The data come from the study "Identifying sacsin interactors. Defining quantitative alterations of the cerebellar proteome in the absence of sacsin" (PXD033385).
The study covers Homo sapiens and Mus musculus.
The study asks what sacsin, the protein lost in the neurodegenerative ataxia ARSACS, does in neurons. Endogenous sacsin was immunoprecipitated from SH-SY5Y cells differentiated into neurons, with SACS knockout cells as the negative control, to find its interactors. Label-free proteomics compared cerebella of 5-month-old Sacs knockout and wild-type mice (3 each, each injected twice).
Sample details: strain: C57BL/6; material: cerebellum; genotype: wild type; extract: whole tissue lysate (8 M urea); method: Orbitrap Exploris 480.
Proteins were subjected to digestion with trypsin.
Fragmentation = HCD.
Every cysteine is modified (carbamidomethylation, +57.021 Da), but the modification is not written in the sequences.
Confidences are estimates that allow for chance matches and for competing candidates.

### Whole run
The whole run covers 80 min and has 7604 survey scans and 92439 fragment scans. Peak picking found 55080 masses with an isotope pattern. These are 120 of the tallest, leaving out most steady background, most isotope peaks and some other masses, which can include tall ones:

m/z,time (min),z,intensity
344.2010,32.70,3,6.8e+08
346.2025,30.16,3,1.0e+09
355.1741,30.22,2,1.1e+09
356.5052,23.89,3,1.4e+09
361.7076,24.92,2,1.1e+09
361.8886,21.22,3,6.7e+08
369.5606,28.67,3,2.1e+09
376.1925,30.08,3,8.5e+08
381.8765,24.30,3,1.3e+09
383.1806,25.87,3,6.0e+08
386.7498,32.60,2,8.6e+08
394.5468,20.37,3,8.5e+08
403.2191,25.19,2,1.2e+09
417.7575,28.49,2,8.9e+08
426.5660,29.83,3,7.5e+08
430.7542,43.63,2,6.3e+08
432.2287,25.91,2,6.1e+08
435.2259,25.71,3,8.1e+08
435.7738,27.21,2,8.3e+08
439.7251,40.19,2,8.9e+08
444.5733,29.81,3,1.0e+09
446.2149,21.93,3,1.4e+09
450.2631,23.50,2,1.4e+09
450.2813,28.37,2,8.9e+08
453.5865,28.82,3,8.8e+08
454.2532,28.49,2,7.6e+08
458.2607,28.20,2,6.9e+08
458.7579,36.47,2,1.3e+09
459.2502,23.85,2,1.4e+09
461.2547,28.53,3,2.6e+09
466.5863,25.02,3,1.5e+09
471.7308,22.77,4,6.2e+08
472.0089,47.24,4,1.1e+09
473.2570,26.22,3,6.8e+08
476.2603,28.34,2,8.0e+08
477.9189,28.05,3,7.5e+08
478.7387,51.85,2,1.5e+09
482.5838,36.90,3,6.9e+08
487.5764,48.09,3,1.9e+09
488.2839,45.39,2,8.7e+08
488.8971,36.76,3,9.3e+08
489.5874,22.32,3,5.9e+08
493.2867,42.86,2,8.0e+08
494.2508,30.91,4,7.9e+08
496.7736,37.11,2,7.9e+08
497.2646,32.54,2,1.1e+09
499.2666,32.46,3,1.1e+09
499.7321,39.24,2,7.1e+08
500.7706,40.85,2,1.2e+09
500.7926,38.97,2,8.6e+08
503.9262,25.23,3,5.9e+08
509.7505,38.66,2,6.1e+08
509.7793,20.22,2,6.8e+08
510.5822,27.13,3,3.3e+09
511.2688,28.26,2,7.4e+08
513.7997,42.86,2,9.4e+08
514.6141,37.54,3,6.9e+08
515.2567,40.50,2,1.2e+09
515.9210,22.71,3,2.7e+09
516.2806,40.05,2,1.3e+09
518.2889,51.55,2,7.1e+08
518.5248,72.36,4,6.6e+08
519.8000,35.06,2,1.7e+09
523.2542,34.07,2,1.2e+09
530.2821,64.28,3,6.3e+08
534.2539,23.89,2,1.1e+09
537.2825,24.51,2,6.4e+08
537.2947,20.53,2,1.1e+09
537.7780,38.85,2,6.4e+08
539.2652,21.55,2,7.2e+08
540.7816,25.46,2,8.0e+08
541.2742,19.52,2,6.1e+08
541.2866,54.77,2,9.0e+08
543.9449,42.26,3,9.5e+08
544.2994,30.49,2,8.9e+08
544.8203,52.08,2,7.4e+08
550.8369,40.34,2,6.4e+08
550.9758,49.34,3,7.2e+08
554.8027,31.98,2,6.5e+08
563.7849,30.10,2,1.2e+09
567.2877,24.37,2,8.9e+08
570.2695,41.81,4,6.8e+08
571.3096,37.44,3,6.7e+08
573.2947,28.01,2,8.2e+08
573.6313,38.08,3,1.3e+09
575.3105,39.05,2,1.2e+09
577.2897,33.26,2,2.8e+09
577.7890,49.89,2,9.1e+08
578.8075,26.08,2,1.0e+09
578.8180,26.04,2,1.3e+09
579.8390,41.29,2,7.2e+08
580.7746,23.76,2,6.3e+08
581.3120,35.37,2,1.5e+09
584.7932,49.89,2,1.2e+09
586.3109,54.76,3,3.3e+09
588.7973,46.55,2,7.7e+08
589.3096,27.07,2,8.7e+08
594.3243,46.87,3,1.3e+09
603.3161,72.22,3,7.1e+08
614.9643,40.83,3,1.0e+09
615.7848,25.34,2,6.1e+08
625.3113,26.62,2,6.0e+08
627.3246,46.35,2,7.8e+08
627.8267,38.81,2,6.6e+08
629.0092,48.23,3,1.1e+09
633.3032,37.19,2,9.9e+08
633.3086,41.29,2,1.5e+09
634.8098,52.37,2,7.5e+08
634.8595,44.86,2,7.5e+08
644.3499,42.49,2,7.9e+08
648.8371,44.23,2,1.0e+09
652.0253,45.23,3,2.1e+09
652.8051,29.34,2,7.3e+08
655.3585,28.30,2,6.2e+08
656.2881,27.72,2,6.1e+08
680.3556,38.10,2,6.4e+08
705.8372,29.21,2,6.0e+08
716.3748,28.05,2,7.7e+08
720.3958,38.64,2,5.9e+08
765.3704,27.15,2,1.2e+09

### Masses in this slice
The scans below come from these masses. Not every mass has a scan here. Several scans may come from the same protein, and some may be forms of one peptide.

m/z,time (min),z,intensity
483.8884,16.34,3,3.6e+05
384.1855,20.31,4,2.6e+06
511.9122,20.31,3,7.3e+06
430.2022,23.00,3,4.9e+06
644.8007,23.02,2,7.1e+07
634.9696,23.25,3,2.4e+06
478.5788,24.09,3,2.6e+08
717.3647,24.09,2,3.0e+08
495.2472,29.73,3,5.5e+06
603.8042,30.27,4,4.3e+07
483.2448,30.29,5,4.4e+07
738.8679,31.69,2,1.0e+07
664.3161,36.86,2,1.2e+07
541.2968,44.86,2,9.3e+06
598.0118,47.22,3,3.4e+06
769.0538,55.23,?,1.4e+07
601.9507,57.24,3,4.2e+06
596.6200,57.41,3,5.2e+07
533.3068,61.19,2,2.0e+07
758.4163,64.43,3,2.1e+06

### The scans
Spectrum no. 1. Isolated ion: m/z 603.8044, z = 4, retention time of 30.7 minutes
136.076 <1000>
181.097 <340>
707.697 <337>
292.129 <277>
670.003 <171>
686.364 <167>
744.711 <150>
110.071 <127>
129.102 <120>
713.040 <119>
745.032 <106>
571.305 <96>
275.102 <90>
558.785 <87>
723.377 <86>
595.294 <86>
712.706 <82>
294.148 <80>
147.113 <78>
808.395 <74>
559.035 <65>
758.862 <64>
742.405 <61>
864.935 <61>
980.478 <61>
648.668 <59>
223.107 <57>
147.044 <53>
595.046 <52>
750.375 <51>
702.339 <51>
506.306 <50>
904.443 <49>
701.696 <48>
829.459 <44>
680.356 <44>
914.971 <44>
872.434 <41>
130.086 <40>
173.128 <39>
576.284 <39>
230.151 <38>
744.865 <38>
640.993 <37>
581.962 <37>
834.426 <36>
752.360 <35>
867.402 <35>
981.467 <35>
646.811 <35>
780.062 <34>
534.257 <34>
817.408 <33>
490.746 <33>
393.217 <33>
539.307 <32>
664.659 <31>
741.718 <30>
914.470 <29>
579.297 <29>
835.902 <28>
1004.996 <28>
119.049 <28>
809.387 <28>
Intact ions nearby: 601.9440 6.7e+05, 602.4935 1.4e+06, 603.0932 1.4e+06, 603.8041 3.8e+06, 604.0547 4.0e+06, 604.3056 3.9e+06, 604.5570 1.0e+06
Match: YQLSIHEREDSPQSHVLVM(ox)K 0.99
Protein: Sodium/potassium-transporting ATPase subunit alpha-2 (Atp1a2, Q6PIE5)
Fragment annotation: 110.071 immonium H | 129.102 y1-H2O | 130.086 y1-NH3 | 136.076 immonium Y | 147.113 y1 | 230.151 y2-CH4SO | 275.102 b2-NH3 | 292.129 b2 | 294.148 y2 | 393.217 y3 | 506.306 y4 | 539.307 y10-CH4SO++ | 571.305 y10++ | 640.993 y16+++ | 670.003 y17+++ | 707.697 y18+++ | 750.375 y19+++ | 829.459 y7 | 904.443 y15++

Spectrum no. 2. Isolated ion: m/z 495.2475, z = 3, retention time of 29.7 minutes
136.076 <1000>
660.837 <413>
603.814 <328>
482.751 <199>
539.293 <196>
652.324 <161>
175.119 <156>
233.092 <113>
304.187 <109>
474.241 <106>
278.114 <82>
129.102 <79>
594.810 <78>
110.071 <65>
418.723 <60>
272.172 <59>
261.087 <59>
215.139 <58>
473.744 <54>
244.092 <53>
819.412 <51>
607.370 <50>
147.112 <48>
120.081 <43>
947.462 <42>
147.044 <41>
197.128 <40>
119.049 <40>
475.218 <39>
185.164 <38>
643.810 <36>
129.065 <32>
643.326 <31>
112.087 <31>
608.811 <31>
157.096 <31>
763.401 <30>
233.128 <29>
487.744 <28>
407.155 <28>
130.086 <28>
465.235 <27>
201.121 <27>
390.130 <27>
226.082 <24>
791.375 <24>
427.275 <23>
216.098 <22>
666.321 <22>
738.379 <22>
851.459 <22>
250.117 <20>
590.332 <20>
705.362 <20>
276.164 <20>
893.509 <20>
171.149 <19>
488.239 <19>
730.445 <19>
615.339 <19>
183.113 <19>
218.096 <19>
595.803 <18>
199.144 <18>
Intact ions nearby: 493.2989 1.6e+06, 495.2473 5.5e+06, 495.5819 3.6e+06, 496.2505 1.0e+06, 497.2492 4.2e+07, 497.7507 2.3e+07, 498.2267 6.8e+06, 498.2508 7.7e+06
Match: YNEIQNDYLRR 0.99
Protein: 1-phosphatidylinositol 4,5-bisphosphate phosphodiesterase beta-1 (Plcb1, Q9Z1B3)
Fragment annotation: 112.087 immonium R-NH3 | 136.076 immonium Y | 175.119 y1 | 216.098 int NE-CO | 226.082 int NE-H2O | 244.092 int NE | 250.117 a2 | 261.087 b2-NH3 | 278.114 b2 | 304.187 y4++ | 390.130 b3-NH3 | 407.155 b3 | 418.723 y6++ | 427.275 y3-NH3 | 473.744 y7-H2O++ | 474.241 y7-NH3++ | 482.751 y7++ | 539.293 y8++ | 594.810 y9-H2O++ | 603.814 y9++ | 607.370 y4 | 652.324 y10-NH3++ | 660.837 y10++ | 705.362 y5-NH3 | 819.412 y6-NH3 | 947.462 y7-NH3

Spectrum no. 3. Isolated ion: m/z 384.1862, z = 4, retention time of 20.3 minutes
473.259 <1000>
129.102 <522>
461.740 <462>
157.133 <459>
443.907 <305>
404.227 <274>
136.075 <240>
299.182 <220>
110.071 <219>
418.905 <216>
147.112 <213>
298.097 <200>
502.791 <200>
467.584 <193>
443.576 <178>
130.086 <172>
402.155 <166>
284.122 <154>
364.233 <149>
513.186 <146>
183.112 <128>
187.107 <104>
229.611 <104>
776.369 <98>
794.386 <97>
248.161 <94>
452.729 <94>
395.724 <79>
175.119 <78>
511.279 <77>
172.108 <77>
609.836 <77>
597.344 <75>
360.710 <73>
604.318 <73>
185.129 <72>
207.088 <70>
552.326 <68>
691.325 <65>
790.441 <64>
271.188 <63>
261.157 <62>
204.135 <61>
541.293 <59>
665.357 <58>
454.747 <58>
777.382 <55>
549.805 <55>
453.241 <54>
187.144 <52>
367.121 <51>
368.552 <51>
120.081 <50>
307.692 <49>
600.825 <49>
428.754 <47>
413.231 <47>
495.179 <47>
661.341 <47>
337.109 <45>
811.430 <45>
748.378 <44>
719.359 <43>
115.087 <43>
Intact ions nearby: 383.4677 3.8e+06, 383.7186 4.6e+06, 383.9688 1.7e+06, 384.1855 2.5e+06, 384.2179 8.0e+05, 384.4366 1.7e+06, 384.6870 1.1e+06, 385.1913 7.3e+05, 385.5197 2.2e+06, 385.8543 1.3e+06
Match: HCSQVDSVRGFGGK 0.99
Protein: Src substrate cortactin (Cttn, Q60598)
Fragment annotation: 110.071 immonium H | 120.081 immonium F | 129.102 y1-H2O | 130.086 y1-NH3 | 147.112 y1 | 187.107 y2-NH3 | 204.135 y2 | 261.157 y3 | 298.097 b2 | 360.710 y7++ | 367.121 b3-H2O | 404.227 y8++ | 452.729 y9-H2O++ | 461.740 y9++ | 495.179 b4-H2O | 511.279 y10++ | 513.186 b4 | 604.318 y6-NH3

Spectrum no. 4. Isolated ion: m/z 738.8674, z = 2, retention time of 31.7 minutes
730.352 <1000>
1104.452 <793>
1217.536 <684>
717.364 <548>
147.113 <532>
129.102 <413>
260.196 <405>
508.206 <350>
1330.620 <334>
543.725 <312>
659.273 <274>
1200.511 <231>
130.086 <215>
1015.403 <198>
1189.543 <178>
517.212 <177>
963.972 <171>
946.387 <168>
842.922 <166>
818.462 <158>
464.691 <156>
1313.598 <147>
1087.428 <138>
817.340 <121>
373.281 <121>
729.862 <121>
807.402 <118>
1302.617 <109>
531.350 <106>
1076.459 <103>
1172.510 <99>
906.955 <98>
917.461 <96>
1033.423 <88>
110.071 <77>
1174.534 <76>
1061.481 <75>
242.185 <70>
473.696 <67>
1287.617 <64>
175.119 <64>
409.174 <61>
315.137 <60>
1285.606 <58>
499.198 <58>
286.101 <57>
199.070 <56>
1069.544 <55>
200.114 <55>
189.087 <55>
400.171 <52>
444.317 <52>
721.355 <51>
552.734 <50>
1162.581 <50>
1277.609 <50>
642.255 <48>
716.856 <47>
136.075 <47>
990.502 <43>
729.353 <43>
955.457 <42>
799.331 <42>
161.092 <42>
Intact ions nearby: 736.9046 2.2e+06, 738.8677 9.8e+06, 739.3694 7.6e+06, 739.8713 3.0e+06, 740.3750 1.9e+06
Match: (carb)-RDTAGDASESALLK 0.75; none of these 0.25
Protein: Sodium/potassium-transporting ATPase subunit alpha-2 (Atp1a2, Q6PIE5), if the peptide is right
Fragment annotation: 129.102 y1-H2O | 130.086 y1-NH3 | 147.113 y1 | 200.114 b1 | 242.185 y2-H2O | 260.196 y2 | 315.137 b2 | 373.281 y3 | 400.171 b8-H2O++ | 409.174 b8++ | 444.317 y4 | 464.691 b9-H2O++ | 473.696 b9++ | 508.206 b10-H2O++ | 517.212 b10++ | 531.350 y5 | 543.725 b11-H2O++ | 552.734 b11++ | 642.255 b6-NH3 | 659.273 b6 | 729.862 p-H2O++ | 730.352 p-NH3++ | 799.331 b8-H2O | 817.340 b8 | 818.462 y8 | 946.387 b9 | 990.502 y10 | 1015.403 b10-H2O | 1033.423 b10 | 1076.459 a11 | 1087.428 b11-NH3 | 1104.452 b11 | 1162.581 y12 | 1189.543 a12 | 1200.511 b12-NH3 | 1217.536 b12 | 1277.609 y13 | 1313.598 b13-NH3 | 1330.620 b13

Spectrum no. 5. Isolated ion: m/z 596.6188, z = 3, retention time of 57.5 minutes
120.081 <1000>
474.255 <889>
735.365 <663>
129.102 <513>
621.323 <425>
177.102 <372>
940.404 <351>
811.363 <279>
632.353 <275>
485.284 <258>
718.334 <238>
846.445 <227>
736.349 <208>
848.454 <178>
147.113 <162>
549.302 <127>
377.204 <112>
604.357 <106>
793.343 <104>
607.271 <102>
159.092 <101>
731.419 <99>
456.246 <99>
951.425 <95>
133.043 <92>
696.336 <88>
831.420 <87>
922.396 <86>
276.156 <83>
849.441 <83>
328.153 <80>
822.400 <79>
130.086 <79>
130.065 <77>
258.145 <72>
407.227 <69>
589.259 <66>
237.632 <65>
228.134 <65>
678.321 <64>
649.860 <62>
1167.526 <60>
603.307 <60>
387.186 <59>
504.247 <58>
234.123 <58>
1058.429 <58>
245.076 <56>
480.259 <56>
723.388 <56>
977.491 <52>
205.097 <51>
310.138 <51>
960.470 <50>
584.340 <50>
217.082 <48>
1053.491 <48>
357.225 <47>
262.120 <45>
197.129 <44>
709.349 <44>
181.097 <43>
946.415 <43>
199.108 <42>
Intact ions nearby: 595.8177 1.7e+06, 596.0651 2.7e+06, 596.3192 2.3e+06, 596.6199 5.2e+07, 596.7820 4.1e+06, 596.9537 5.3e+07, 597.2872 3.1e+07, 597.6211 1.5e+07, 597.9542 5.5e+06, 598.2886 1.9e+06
Match: GFKFDTDELNFPTEK 0.99
Protein: Sodium/potassium-transporting ATPase subunit alpha-2 (Atp1a2, Q6PIE5)
Fragment annotation: 120.081 immonium F | 129.102 y1-H2O | 130.086 y1-NH3 | 147.113 y1 | 177.102 a2 | 181.097 int PT-H2O | 199.108 int PT | 205.097 b2 | 217.082 int DT | 228.134 int LN | 234.123 int NF-CO | 237.632 y4++ | 245.076 int DE | 258.145 y2-H2O | 262.120 int NF | 276.156 y2 | 310.138 int PTE-H2O | 328.153 int PTE | 377.204 y3 | 456.246 y4-H2O | 474.255 y4 | 480.259 b4 | 504.247 int ELNF | 603.307 y5-H2O | 621.323 y5 | 678.321 b6-H2O | 696.336 b6 | 718.334 y6-NH3 | 735.365 y6 | 793.343 b7-H2O | 811.363 b7 | 831.420 y7-NH3 | 848.454 y7 | 922.396 b8-H2O | 940.404 b8 | 960.470 y8-NH3 | 977.491 y8 | 1053.491 b9 | 1167.526 b10

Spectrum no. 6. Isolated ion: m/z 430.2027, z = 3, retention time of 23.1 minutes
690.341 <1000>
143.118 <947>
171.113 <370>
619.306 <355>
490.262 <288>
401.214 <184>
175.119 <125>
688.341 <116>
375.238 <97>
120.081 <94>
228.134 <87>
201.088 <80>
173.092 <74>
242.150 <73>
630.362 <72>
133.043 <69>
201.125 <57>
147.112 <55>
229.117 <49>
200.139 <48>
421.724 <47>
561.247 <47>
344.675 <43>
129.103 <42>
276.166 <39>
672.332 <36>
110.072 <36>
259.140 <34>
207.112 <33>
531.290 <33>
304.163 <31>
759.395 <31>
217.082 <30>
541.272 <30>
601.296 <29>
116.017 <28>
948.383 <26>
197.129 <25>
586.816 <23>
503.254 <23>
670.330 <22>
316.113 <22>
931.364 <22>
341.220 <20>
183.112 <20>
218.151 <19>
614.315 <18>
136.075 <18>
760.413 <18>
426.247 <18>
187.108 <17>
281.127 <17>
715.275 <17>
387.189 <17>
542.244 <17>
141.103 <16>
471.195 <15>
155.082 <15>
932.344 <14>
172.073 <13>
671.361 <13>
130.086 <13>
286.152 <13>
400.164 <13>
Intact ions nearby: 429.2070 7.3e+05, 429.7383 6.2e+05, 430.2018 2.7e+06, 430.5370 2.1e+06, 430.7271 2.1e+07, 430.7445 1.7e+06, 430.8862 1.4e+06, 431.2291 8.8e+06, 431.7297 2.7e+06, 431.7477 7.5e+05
Match: INISEGNCPER 0.90
Protein: Poly(rC)-binding protein 1 (Pcbp1, P60335) (or a close relative)
Fragment annotation: 133.043 immonium C(cam) | 175.119 y1 | 200.139 a2 | 228.134 b2 | 281.127 y4++ | 286.152 y2-H2O | 304.163 y2 | 341.220 b3 | 401.214 y3 | 561.247 y4 | 614.315 b6 | 715.275 y6-NH3 | 931.364 y8-NH3 | 948.383 y8

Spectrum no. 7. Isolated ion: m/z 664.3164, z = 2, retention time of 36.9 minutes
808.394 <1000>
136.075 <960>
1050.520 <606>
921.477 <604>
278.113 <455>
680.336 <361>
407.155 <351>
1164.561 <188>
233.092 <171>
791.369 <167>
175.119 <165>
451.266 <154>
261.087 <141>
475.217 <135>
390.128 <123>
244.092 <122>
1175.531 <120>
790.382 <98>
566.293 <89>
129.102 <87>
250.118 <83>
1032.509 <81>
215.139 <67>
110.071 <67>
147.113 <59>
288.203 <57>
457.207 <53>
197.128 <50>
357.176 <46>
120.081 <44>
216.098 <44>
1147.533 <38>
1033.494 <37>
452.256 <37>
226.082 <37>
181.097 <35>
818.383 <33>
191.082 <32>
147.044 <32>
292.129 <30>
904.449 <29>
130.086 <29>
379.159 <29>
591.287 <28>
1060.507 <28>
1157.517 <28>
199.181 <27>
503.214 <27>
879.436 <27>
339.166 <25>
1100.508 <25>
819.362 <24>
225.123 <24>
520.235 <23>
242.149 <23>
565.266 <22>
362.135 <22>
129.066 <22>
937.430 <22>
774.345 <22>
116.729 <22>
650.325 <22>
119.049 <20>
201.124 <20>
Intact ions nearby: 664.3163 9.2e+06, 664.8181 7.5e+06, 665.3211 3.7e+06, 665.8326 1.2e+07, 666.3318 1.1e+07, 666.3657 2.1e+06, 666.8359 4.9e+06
Compared with scan 2, the neutral mass is about 156.10 Da lighter. Shared peaks include that scan's b2, b3 and y1. Moved by the same mass: that scan's y4 to 451.266 (y3 here).
Match: YNEIQNDYLR 0.99
Protein: 1-phosphatidylinositol 4,5-bisphosphate phosphodiesterase beta-1 (Plcb1, Q9Z1B3)
Fragment annotation: 136.075 immonium Y | 175.119 y1 | 216.098 int NE-CO | 226.082 int NE-H2O | 242.149 int IQ | 244.092 int NE | 250.118 a2 | 261.087 b2-NH3 | 278.113 b2 | 288.203 y2 | 339.166 int NEI-H2O | 357.176 int NEI | 379.159 a3 | 390.128 b3-NH3 | 407.155 b3 | 451.266 y3 | 503.214 b4-NH3 | 520.235 b4 | 566.293 y4 | 680.336 y5 | 790.382 y6-H2O | 791.369 y6-NH3 | 808.394 y6 | 904.449 y7-NH3 | 921.477 y7 | 1032.509 y8-H2O | 1033.494 y8-NH3 | 1050.520 y8 | 1147.533 y9-NH3 | 1164.561 y9

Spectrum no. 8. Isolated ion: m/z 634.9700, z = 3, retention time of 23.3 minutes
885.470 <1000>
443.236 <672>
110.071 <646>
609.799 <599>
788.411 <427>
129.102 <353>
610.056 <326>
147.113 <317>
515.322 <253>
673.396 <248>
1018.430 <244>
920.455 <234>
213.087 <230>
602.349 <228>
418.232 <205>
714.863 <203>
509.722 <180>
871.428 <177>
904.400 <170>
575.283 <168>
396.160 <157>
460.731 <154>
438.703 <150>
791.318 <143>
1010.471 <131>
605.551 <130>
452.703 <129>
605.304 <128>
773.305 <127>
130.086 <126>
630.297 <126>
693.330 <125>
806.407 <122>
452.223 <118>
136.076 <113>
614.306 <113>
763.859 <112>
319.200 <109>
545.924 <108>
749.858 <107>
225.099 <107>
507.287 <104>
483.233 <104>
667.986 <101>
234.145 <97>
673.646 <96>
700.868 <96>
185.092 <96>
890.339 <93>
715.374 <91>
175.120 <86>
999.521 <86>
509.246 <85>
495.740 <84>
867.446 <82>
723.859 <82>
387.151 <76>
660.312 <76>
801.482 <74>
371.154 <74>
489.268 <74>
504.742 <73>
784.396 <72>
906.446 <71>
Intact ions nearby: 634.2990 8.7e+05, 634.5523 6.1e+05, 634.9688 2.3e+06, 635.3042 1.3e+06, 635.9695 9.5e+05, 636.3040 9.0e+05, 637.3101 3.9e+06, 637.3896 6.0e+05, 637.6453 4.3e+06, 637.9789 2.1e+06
Match: KSHSS(ph)PSLNPDASPVTAK 0.65; KSHS(ph)SPSLNPDASPVTAK 0.20; KS(ph)HSSPSLNPDASPVTAK 0.10
Protein: PH and SEC7 domain-containing protein 3 (Psd3, Q2PFD7)
Fragment annotation (first sequence): 110.071 immonium H | 129.102 y1-H2O | 130.086 y1-NH3 | 147.113 y1 | 185.092 int PS | 213.087 int PD | 225.099 int SH | 319.200 y3 | 387.151 b7-H2O++ | 396.160 b7++ | 443.236 y9++ | 452.703 b8++ | 460.731 b9-H3PO4++ | 509.246 b5-H3PO4 | 509.722 b9++ | 515.322 y5 | 602.349 y6 | 673.396 y7 | 693.330 b7-H3PO4 | 773.305 b7-H2O | 788.411 y8 | 791.318 b7 | 806.407 b8-H3PO4 | 867.446 y9-H2O | 885.470 y9 | 904.400 b8 | 920.455 b9-H3PO4 | 999.521 y10 | 1018.430 b9

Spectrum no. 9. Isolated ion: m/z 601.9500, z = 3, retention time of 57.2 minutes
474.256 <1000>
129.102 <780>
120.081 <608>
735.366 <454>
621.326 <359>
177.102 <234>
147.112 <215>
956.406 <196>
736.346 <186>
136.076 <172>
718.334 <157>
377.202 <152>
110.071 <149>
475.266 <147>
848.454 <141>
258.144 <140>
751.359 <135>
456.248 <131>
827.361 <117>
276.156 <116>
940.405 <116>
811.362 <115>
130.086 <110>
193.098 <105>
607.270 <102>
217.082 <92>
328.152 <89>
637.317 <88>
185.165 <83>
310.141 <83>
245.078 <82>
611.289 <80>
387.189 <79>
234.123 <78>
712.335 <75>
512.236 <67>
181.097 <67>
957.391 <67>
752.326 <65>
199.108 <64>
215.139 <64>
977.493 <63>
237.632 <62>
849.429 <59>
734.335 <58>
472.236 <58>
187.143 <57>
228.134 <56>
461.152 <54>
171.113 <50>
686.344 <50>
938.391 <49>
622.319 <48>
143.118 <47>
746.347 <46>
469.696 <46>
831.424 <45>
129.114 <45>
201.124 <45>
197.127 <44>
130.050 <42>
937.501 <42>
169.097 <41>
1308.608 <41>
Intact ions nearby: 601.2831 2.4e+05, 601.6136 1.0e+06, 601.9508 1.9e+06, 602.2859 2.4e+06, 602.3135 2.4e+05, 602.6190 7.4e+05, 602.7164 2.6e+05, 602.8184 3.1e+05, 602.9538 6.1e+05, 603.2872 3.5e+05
Match: not identified

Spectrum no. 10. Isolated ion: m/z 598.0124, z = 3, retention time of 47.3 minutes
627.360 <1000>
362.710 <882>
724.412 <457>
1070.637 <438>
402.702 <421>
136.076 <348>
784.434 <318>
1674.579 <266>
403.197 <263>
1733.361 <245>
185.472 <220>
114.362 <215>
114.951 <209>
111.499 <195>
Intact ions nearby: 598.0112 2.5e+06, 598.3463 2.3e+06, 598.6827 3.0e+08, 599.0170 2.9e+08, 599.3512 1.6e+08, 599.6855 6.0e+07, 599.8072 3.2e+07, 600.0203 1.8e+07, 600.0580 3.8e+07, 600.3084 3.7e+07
Match: no reliable match

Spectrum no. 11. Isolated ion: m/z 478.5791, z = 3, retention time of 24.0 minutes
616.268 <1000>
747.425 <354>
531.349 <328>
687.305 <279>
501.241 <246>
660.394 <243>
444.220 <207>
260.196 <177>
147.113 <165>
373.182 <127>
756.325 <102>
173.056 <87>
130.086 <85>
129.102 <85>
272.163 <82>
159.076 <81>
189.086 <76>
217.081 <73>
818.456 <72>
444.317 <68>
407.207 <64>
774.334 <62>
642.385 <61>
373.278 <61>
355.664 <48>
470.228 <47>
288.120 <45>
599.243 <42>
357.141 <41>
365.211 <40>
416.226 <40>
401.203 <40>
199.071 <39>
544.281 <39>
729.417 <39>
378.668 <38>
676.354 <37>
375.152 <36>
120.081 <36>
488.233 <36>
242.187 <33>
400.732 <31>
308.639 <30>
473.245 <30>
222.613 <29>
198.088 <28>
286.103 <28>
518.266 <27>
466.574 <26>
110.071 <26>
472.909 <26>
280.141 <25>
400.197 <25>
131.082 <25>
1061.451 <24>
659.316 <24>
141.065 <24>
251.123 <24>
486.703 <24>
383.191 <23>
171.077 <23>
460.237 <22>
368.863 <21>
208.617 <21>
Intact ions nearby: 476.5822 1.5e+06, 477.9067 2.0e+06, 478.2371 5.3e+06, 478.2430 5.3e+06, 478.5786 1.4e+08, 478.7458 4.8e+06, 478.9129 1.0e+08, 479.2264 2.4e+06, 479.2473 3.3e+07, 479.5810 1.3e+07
Match: RDTAGDASESALLK 0.99
Protein: Sodium/potassium-transporting ATPase subunit alpha-2 (Atp1a2, Q6PIE5)
Fragment annotation: 129.102 y1-H2O | 130.086 y1-NH3 | 131.082 int AS-CO | 141.065 int AS-H2O | 147.113 y1 | 159.076 int AS | 173.056 int GD | 189.086 int DT-CO | 199.071 int DT-H2O | 217.081 int DT | 222.613 b4++ | 242.187 y2-H2O | 251.123 b5++ | 260.196 y2 | 288.120 int DTA | 308.639 b6++ | 365.211 y7-H2O++ | 373.182 b3 | 373.278 y3 | 375.152 int ASES | 378.668 b8-H2O++ | 400.732 y8-H2O++ | 401.203 int ESAL | 416.226 a4 | 444.220 b4 | 444.317 y4 | 472.909 p-NH3+++ | 473.245 a5 | 486.703 b10-H2O++ | 501.241 b5 | 531.349 y5 | 599.243 b6-NH3 | 616.268 b6 | 642.385 y6-H2O | 660.394 y6 | 687.305 b7 | 729.417 y7-H2O | 747.425 y7 | 756.325 b8-H2O | 774.334 b8 | 818.456 y8 | 1061.451 b11

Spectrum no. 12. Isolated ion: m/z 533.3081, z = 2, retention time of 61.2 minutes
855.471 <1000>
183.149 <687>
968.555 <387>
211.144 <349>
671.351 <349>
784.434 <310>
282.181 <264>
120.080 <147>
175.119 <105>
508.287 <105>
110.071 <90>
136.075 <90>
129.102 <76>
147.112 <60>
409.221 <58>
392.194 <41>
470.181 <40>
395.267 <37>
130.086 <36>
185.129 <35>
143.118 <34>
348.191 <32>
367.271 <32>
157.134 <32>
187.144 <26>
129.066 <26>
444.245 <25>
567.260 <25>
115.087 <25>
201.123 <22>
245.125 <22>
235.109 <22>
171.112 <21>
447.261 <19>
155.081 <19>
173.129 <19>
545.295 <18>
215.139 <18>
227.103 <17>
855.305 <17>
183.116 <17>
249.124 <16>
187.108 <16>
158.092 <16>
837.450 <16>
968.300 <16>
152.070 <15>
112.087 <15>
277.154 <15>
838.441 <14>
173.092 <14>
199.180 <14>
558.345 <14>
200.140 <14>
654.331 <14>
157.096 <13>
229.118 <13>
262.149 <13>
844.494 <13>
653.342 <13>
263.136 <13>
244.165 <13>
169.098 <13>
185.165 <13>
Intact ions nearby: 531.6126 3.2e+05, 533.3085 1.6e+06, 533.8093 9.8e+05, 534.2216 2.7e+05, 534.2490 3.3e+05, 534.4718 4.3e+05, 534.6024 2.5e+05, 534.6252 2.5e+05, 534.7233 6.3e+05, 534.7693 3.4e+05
Match: PLALYVFSR 0.99
Protein: Aldehyde dehydrogenase family 3 member A2 (Aldh3a2, P47740)
Fragment annotation: 112.087 immonium R-NH3 | 120.080 immonium F | 136.075 immonium Y | 157.134 int LA-CO | 158.092 y1-NH3 | 175.119 y1 | 183.149 a2 | 185.129 int LA | 211.144 b2 | 235.109 int FS | 245.125 y2-NH3 | 262.149 y2 | 277.154 int LY | 282.181 b3 | 348.191 int ALY | 367.271 a4 | 392.194 y3-NH3 | 395.267 b4 | 409.221 y3 | 447.261 int ALYV | 508.287 y4 | 653.342 y5-H2O | 671.351 y5 | 784.434 y6 | 838.441 y7-NH3 | 855.471 y7 | 968.555 y8

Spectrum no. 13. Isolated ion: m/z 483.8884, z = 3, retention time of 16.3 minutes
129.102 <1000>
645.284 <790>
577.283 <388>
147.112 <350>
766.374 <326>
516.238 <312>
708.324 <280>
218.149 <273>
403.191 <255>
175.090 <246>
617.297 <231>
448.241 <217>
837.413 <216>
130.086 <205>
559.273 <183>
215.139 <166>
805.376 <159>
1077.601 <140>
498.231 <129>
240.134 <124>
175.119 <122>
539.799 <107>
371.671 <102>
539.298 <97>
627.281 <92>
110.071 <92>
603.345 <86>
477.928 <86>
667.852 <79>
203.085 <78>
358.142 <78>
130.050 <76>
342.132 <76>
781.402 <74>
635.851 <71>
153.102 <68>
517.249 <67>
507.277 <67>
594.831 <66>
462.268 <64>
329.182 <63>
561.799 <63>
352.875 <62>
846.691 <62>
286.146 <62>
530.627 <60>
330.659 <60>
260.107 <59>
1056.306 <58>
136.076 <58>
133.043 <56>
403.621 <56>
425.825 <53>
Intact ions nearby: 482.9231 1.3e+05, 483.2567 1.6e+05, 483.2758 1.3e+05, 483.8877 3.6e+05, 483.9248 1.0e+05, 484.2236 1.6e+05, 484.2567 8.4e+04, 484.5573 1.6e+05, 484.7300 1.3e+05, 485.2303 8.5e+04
Match: ERTEEPMETEAK 0.99
Protein: Chromodomain-helicase-DNA-binding protein 4 (Chd4, Q6PDQ2)
Fragment annotation: 129.102 y1-H2O | 130.086 y1-NH3 | 147.112 y1 | 218.149 y2 | 286.146 b2 | 329.182 y3-H2O | 358.142 int EPM | 371.671 b6++ | 403.191 y7++ | 448.241 y4 | 498.231 b4-H2O | 516.238 b4 | 559.273 y5-H2O | 577.283 y5 | 627.281 b5-H2O | 645.284 b5 | 708.324 y6 | 805.376 y7

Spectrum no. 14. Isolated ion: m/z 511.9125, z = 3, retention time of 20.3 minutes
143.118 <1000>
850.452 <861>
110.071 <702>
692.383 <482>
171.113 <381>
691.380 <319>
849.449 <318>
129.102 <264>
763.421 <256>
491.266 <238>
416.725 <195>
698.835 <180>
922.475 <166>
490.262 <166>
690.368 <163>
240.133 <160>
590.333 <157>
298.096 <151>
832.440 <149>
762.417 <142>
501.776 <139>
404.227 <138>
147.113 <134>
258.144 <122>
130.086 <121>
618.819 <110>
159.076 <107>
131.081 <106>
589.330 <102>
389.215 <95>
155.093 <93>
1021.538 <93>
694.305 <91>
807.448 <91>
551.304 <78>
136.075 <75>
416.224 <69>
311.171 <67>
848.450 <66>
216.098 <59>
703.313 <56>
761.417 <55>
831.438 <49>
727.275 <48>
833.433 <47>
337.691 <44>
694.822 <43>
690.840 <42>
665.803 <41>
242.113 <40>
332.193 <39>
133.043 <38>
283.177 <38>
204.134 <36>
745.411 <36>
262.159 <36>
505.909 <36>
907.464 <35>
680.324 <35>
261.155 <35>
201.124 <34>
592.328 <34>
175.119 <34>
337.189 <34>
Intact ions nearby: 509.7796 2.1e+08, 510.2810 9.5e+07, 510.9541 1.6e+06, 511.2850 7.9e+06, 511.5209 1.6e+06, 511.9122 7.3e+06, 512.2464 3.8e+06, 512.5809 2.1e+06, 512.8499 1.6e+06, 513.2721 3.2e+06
Same neutral mass as scan 3, at another charge and at about the same time. Shared peaks include scan 3's b2, y1, y2, y3 and y8++.
Match: HCSQVDSVRGFGGK 0.99
Protein: Src substrate cortactin (Cttn, Q60598)
Fragment annotation: 110.071 immonium H | 129.102 y1-H2O | 130.086 y1-NH3 | 131.081 y3++ | 133.043 immonium C(cam) | 147.113 y1 | 204.134 y2 | 261.155 y3 | 298.096 b2 | 404.227 y8++ | 505.909 p-H2O+++ | 618.819 y12++ | 665.803 b12++ | 694.305 b13++ | 698.835 y13++ | 727.275 b6 | 807.448 y8 | 922.475 y9 | 1021.538 y10

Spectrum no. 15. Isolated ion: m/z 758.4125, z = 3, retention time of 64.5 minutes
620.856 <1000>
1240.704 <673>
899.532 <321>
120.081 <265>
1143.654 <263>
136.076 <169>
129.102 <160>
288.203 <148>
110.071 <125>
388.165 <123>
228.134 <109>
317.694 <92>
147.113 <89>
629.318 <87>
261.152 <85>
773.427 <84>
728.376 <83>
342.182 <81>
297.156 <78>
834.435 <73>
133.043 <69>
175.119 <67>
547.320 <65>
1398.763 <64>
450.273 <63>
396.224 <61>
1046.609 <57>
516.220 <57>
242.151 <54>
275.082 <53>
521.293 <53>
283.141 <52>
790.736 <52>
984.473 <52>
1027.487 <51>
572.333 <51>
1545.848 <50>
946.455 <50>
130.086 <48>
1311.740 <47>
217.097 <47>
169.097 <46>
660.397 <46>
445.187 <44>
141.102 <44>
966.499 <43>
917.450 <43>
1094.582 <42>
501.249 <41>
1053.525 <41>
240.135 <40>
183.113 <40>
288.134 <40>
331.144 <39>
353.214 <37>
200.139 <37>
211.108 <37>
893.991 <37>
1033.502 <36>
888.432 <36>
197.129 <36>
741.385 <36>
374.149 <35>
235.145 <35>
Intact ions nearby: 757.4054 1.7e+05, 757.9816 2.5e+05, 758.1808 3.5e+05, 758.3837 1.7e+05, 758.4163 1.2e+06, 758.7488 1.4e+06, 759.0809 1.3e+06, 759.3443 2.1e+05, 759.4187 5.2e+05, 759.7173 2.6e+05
Match: INCVAAVFSAPPFPAAIGSQKK 0.90
Protein: PH and SEC7 domain-containing protein 3 (Psd3, Q2PFD7)
Fragment annotation: 120.081 immonium F | 129.102 y1-H2O | 130.086 y1-NH3 | 133.043 immonium C(cam) | 141.102 int AP-CO | 147.113 y1 | 169.097 int AP | 200.139 a2 | 211.108 b2-NH3 | 228.134 b2 | 240.135 int PAA | 242.151 int VAA | 275.082 int NC | 331.144 int CVA | 342.182 int PPF | 374.149 int NCV | 388.165 b3 | 445.187 int NCVA | 450.273 y9++ | 547.320 y5 | 572.333 y11++ | 620.856 y12++ | 660.397 y6 | 728.376 b7 | 773.427 y15++ | 893.991 y18++ | 899.532 y9 | 1033.502 b10 | 1046.609 y10 | 1143.654 y11 | 1240.704 y12 | 1311.740 y13 | 1398.763 y14 | 1545.848 y15

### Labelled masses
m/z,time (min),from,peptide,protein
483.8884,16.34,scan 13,ERTEEPMETEAK,Chd4
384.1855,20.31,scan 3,HCSQVDSVRGFGGK,Cttn
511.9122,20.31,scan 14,HCSQVDSVRGFGGK,Cttn
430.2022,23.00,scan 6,INISEGNCPER,Pcbp1 (or a close relative)
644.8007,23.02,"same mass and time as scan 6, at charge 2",INISEGNCPER,Pcbp1 (or a close relative)
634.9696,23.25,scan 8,KSHSS(ph)PSLNPDASPVTAK (site uncertain),Psd3
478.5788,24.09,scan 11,RDTAGDASESALLK,Atp1a2
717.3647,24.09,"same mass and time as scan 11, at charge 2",RDTAGDASESALLK,Atp1a2
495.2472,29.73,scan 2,YNEIQNDYLRR,Plcb1
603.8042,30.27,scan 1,YQLSIHEREDSPQSHVLVM(ox)K,Atp1a2
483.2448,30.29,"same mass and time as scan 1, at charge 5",YQLSIHEREDSPQSHVLVM(ox)K,Atp1a2
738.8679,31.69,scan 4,(carb)-RDTAGDASESALLK (uncertain),"Atp1a2, if the peptide is right"
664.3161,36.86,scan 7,YNEIQNDYLR,Plcb1
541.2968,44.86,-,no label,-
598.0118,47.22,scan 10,no label,-
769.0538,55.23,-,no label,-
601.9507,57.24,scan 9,no label,-
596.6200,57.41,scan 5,GFKFDTDELNFPTEK,Atp1a2
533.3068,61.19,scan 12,PLALYVFSR,Aldh3a2
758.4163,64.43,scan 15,INCVAAVFSAPPFPAAIGSQKK,Psd3

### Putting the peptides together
- Scans 1, 5 and 11: 3 peptides of Sodium/potassium-transporting ATPase subunit alpha-2 (Atp1a2, Q6PIE5). These scans cover residues 443-456, 486-505 and 565-579 of its 1020 residues. Scan 4 may belong here too.
- Scans 2 and 7: 2 peptides of 1-phosphatidylinositol 4,5-bisphosphate phosphodiesterase beta-1 (Plcb1, Q9Z1B3). These scans cover residues 952-962 of its 1216 residues.
- Scans 8 and 15: 2 peptides of PH and SEC7 domain-containing protein 3 (Psd3, Q2PFD7). These scans cover residues 882-903 and 997-1014 of its 1037 residues.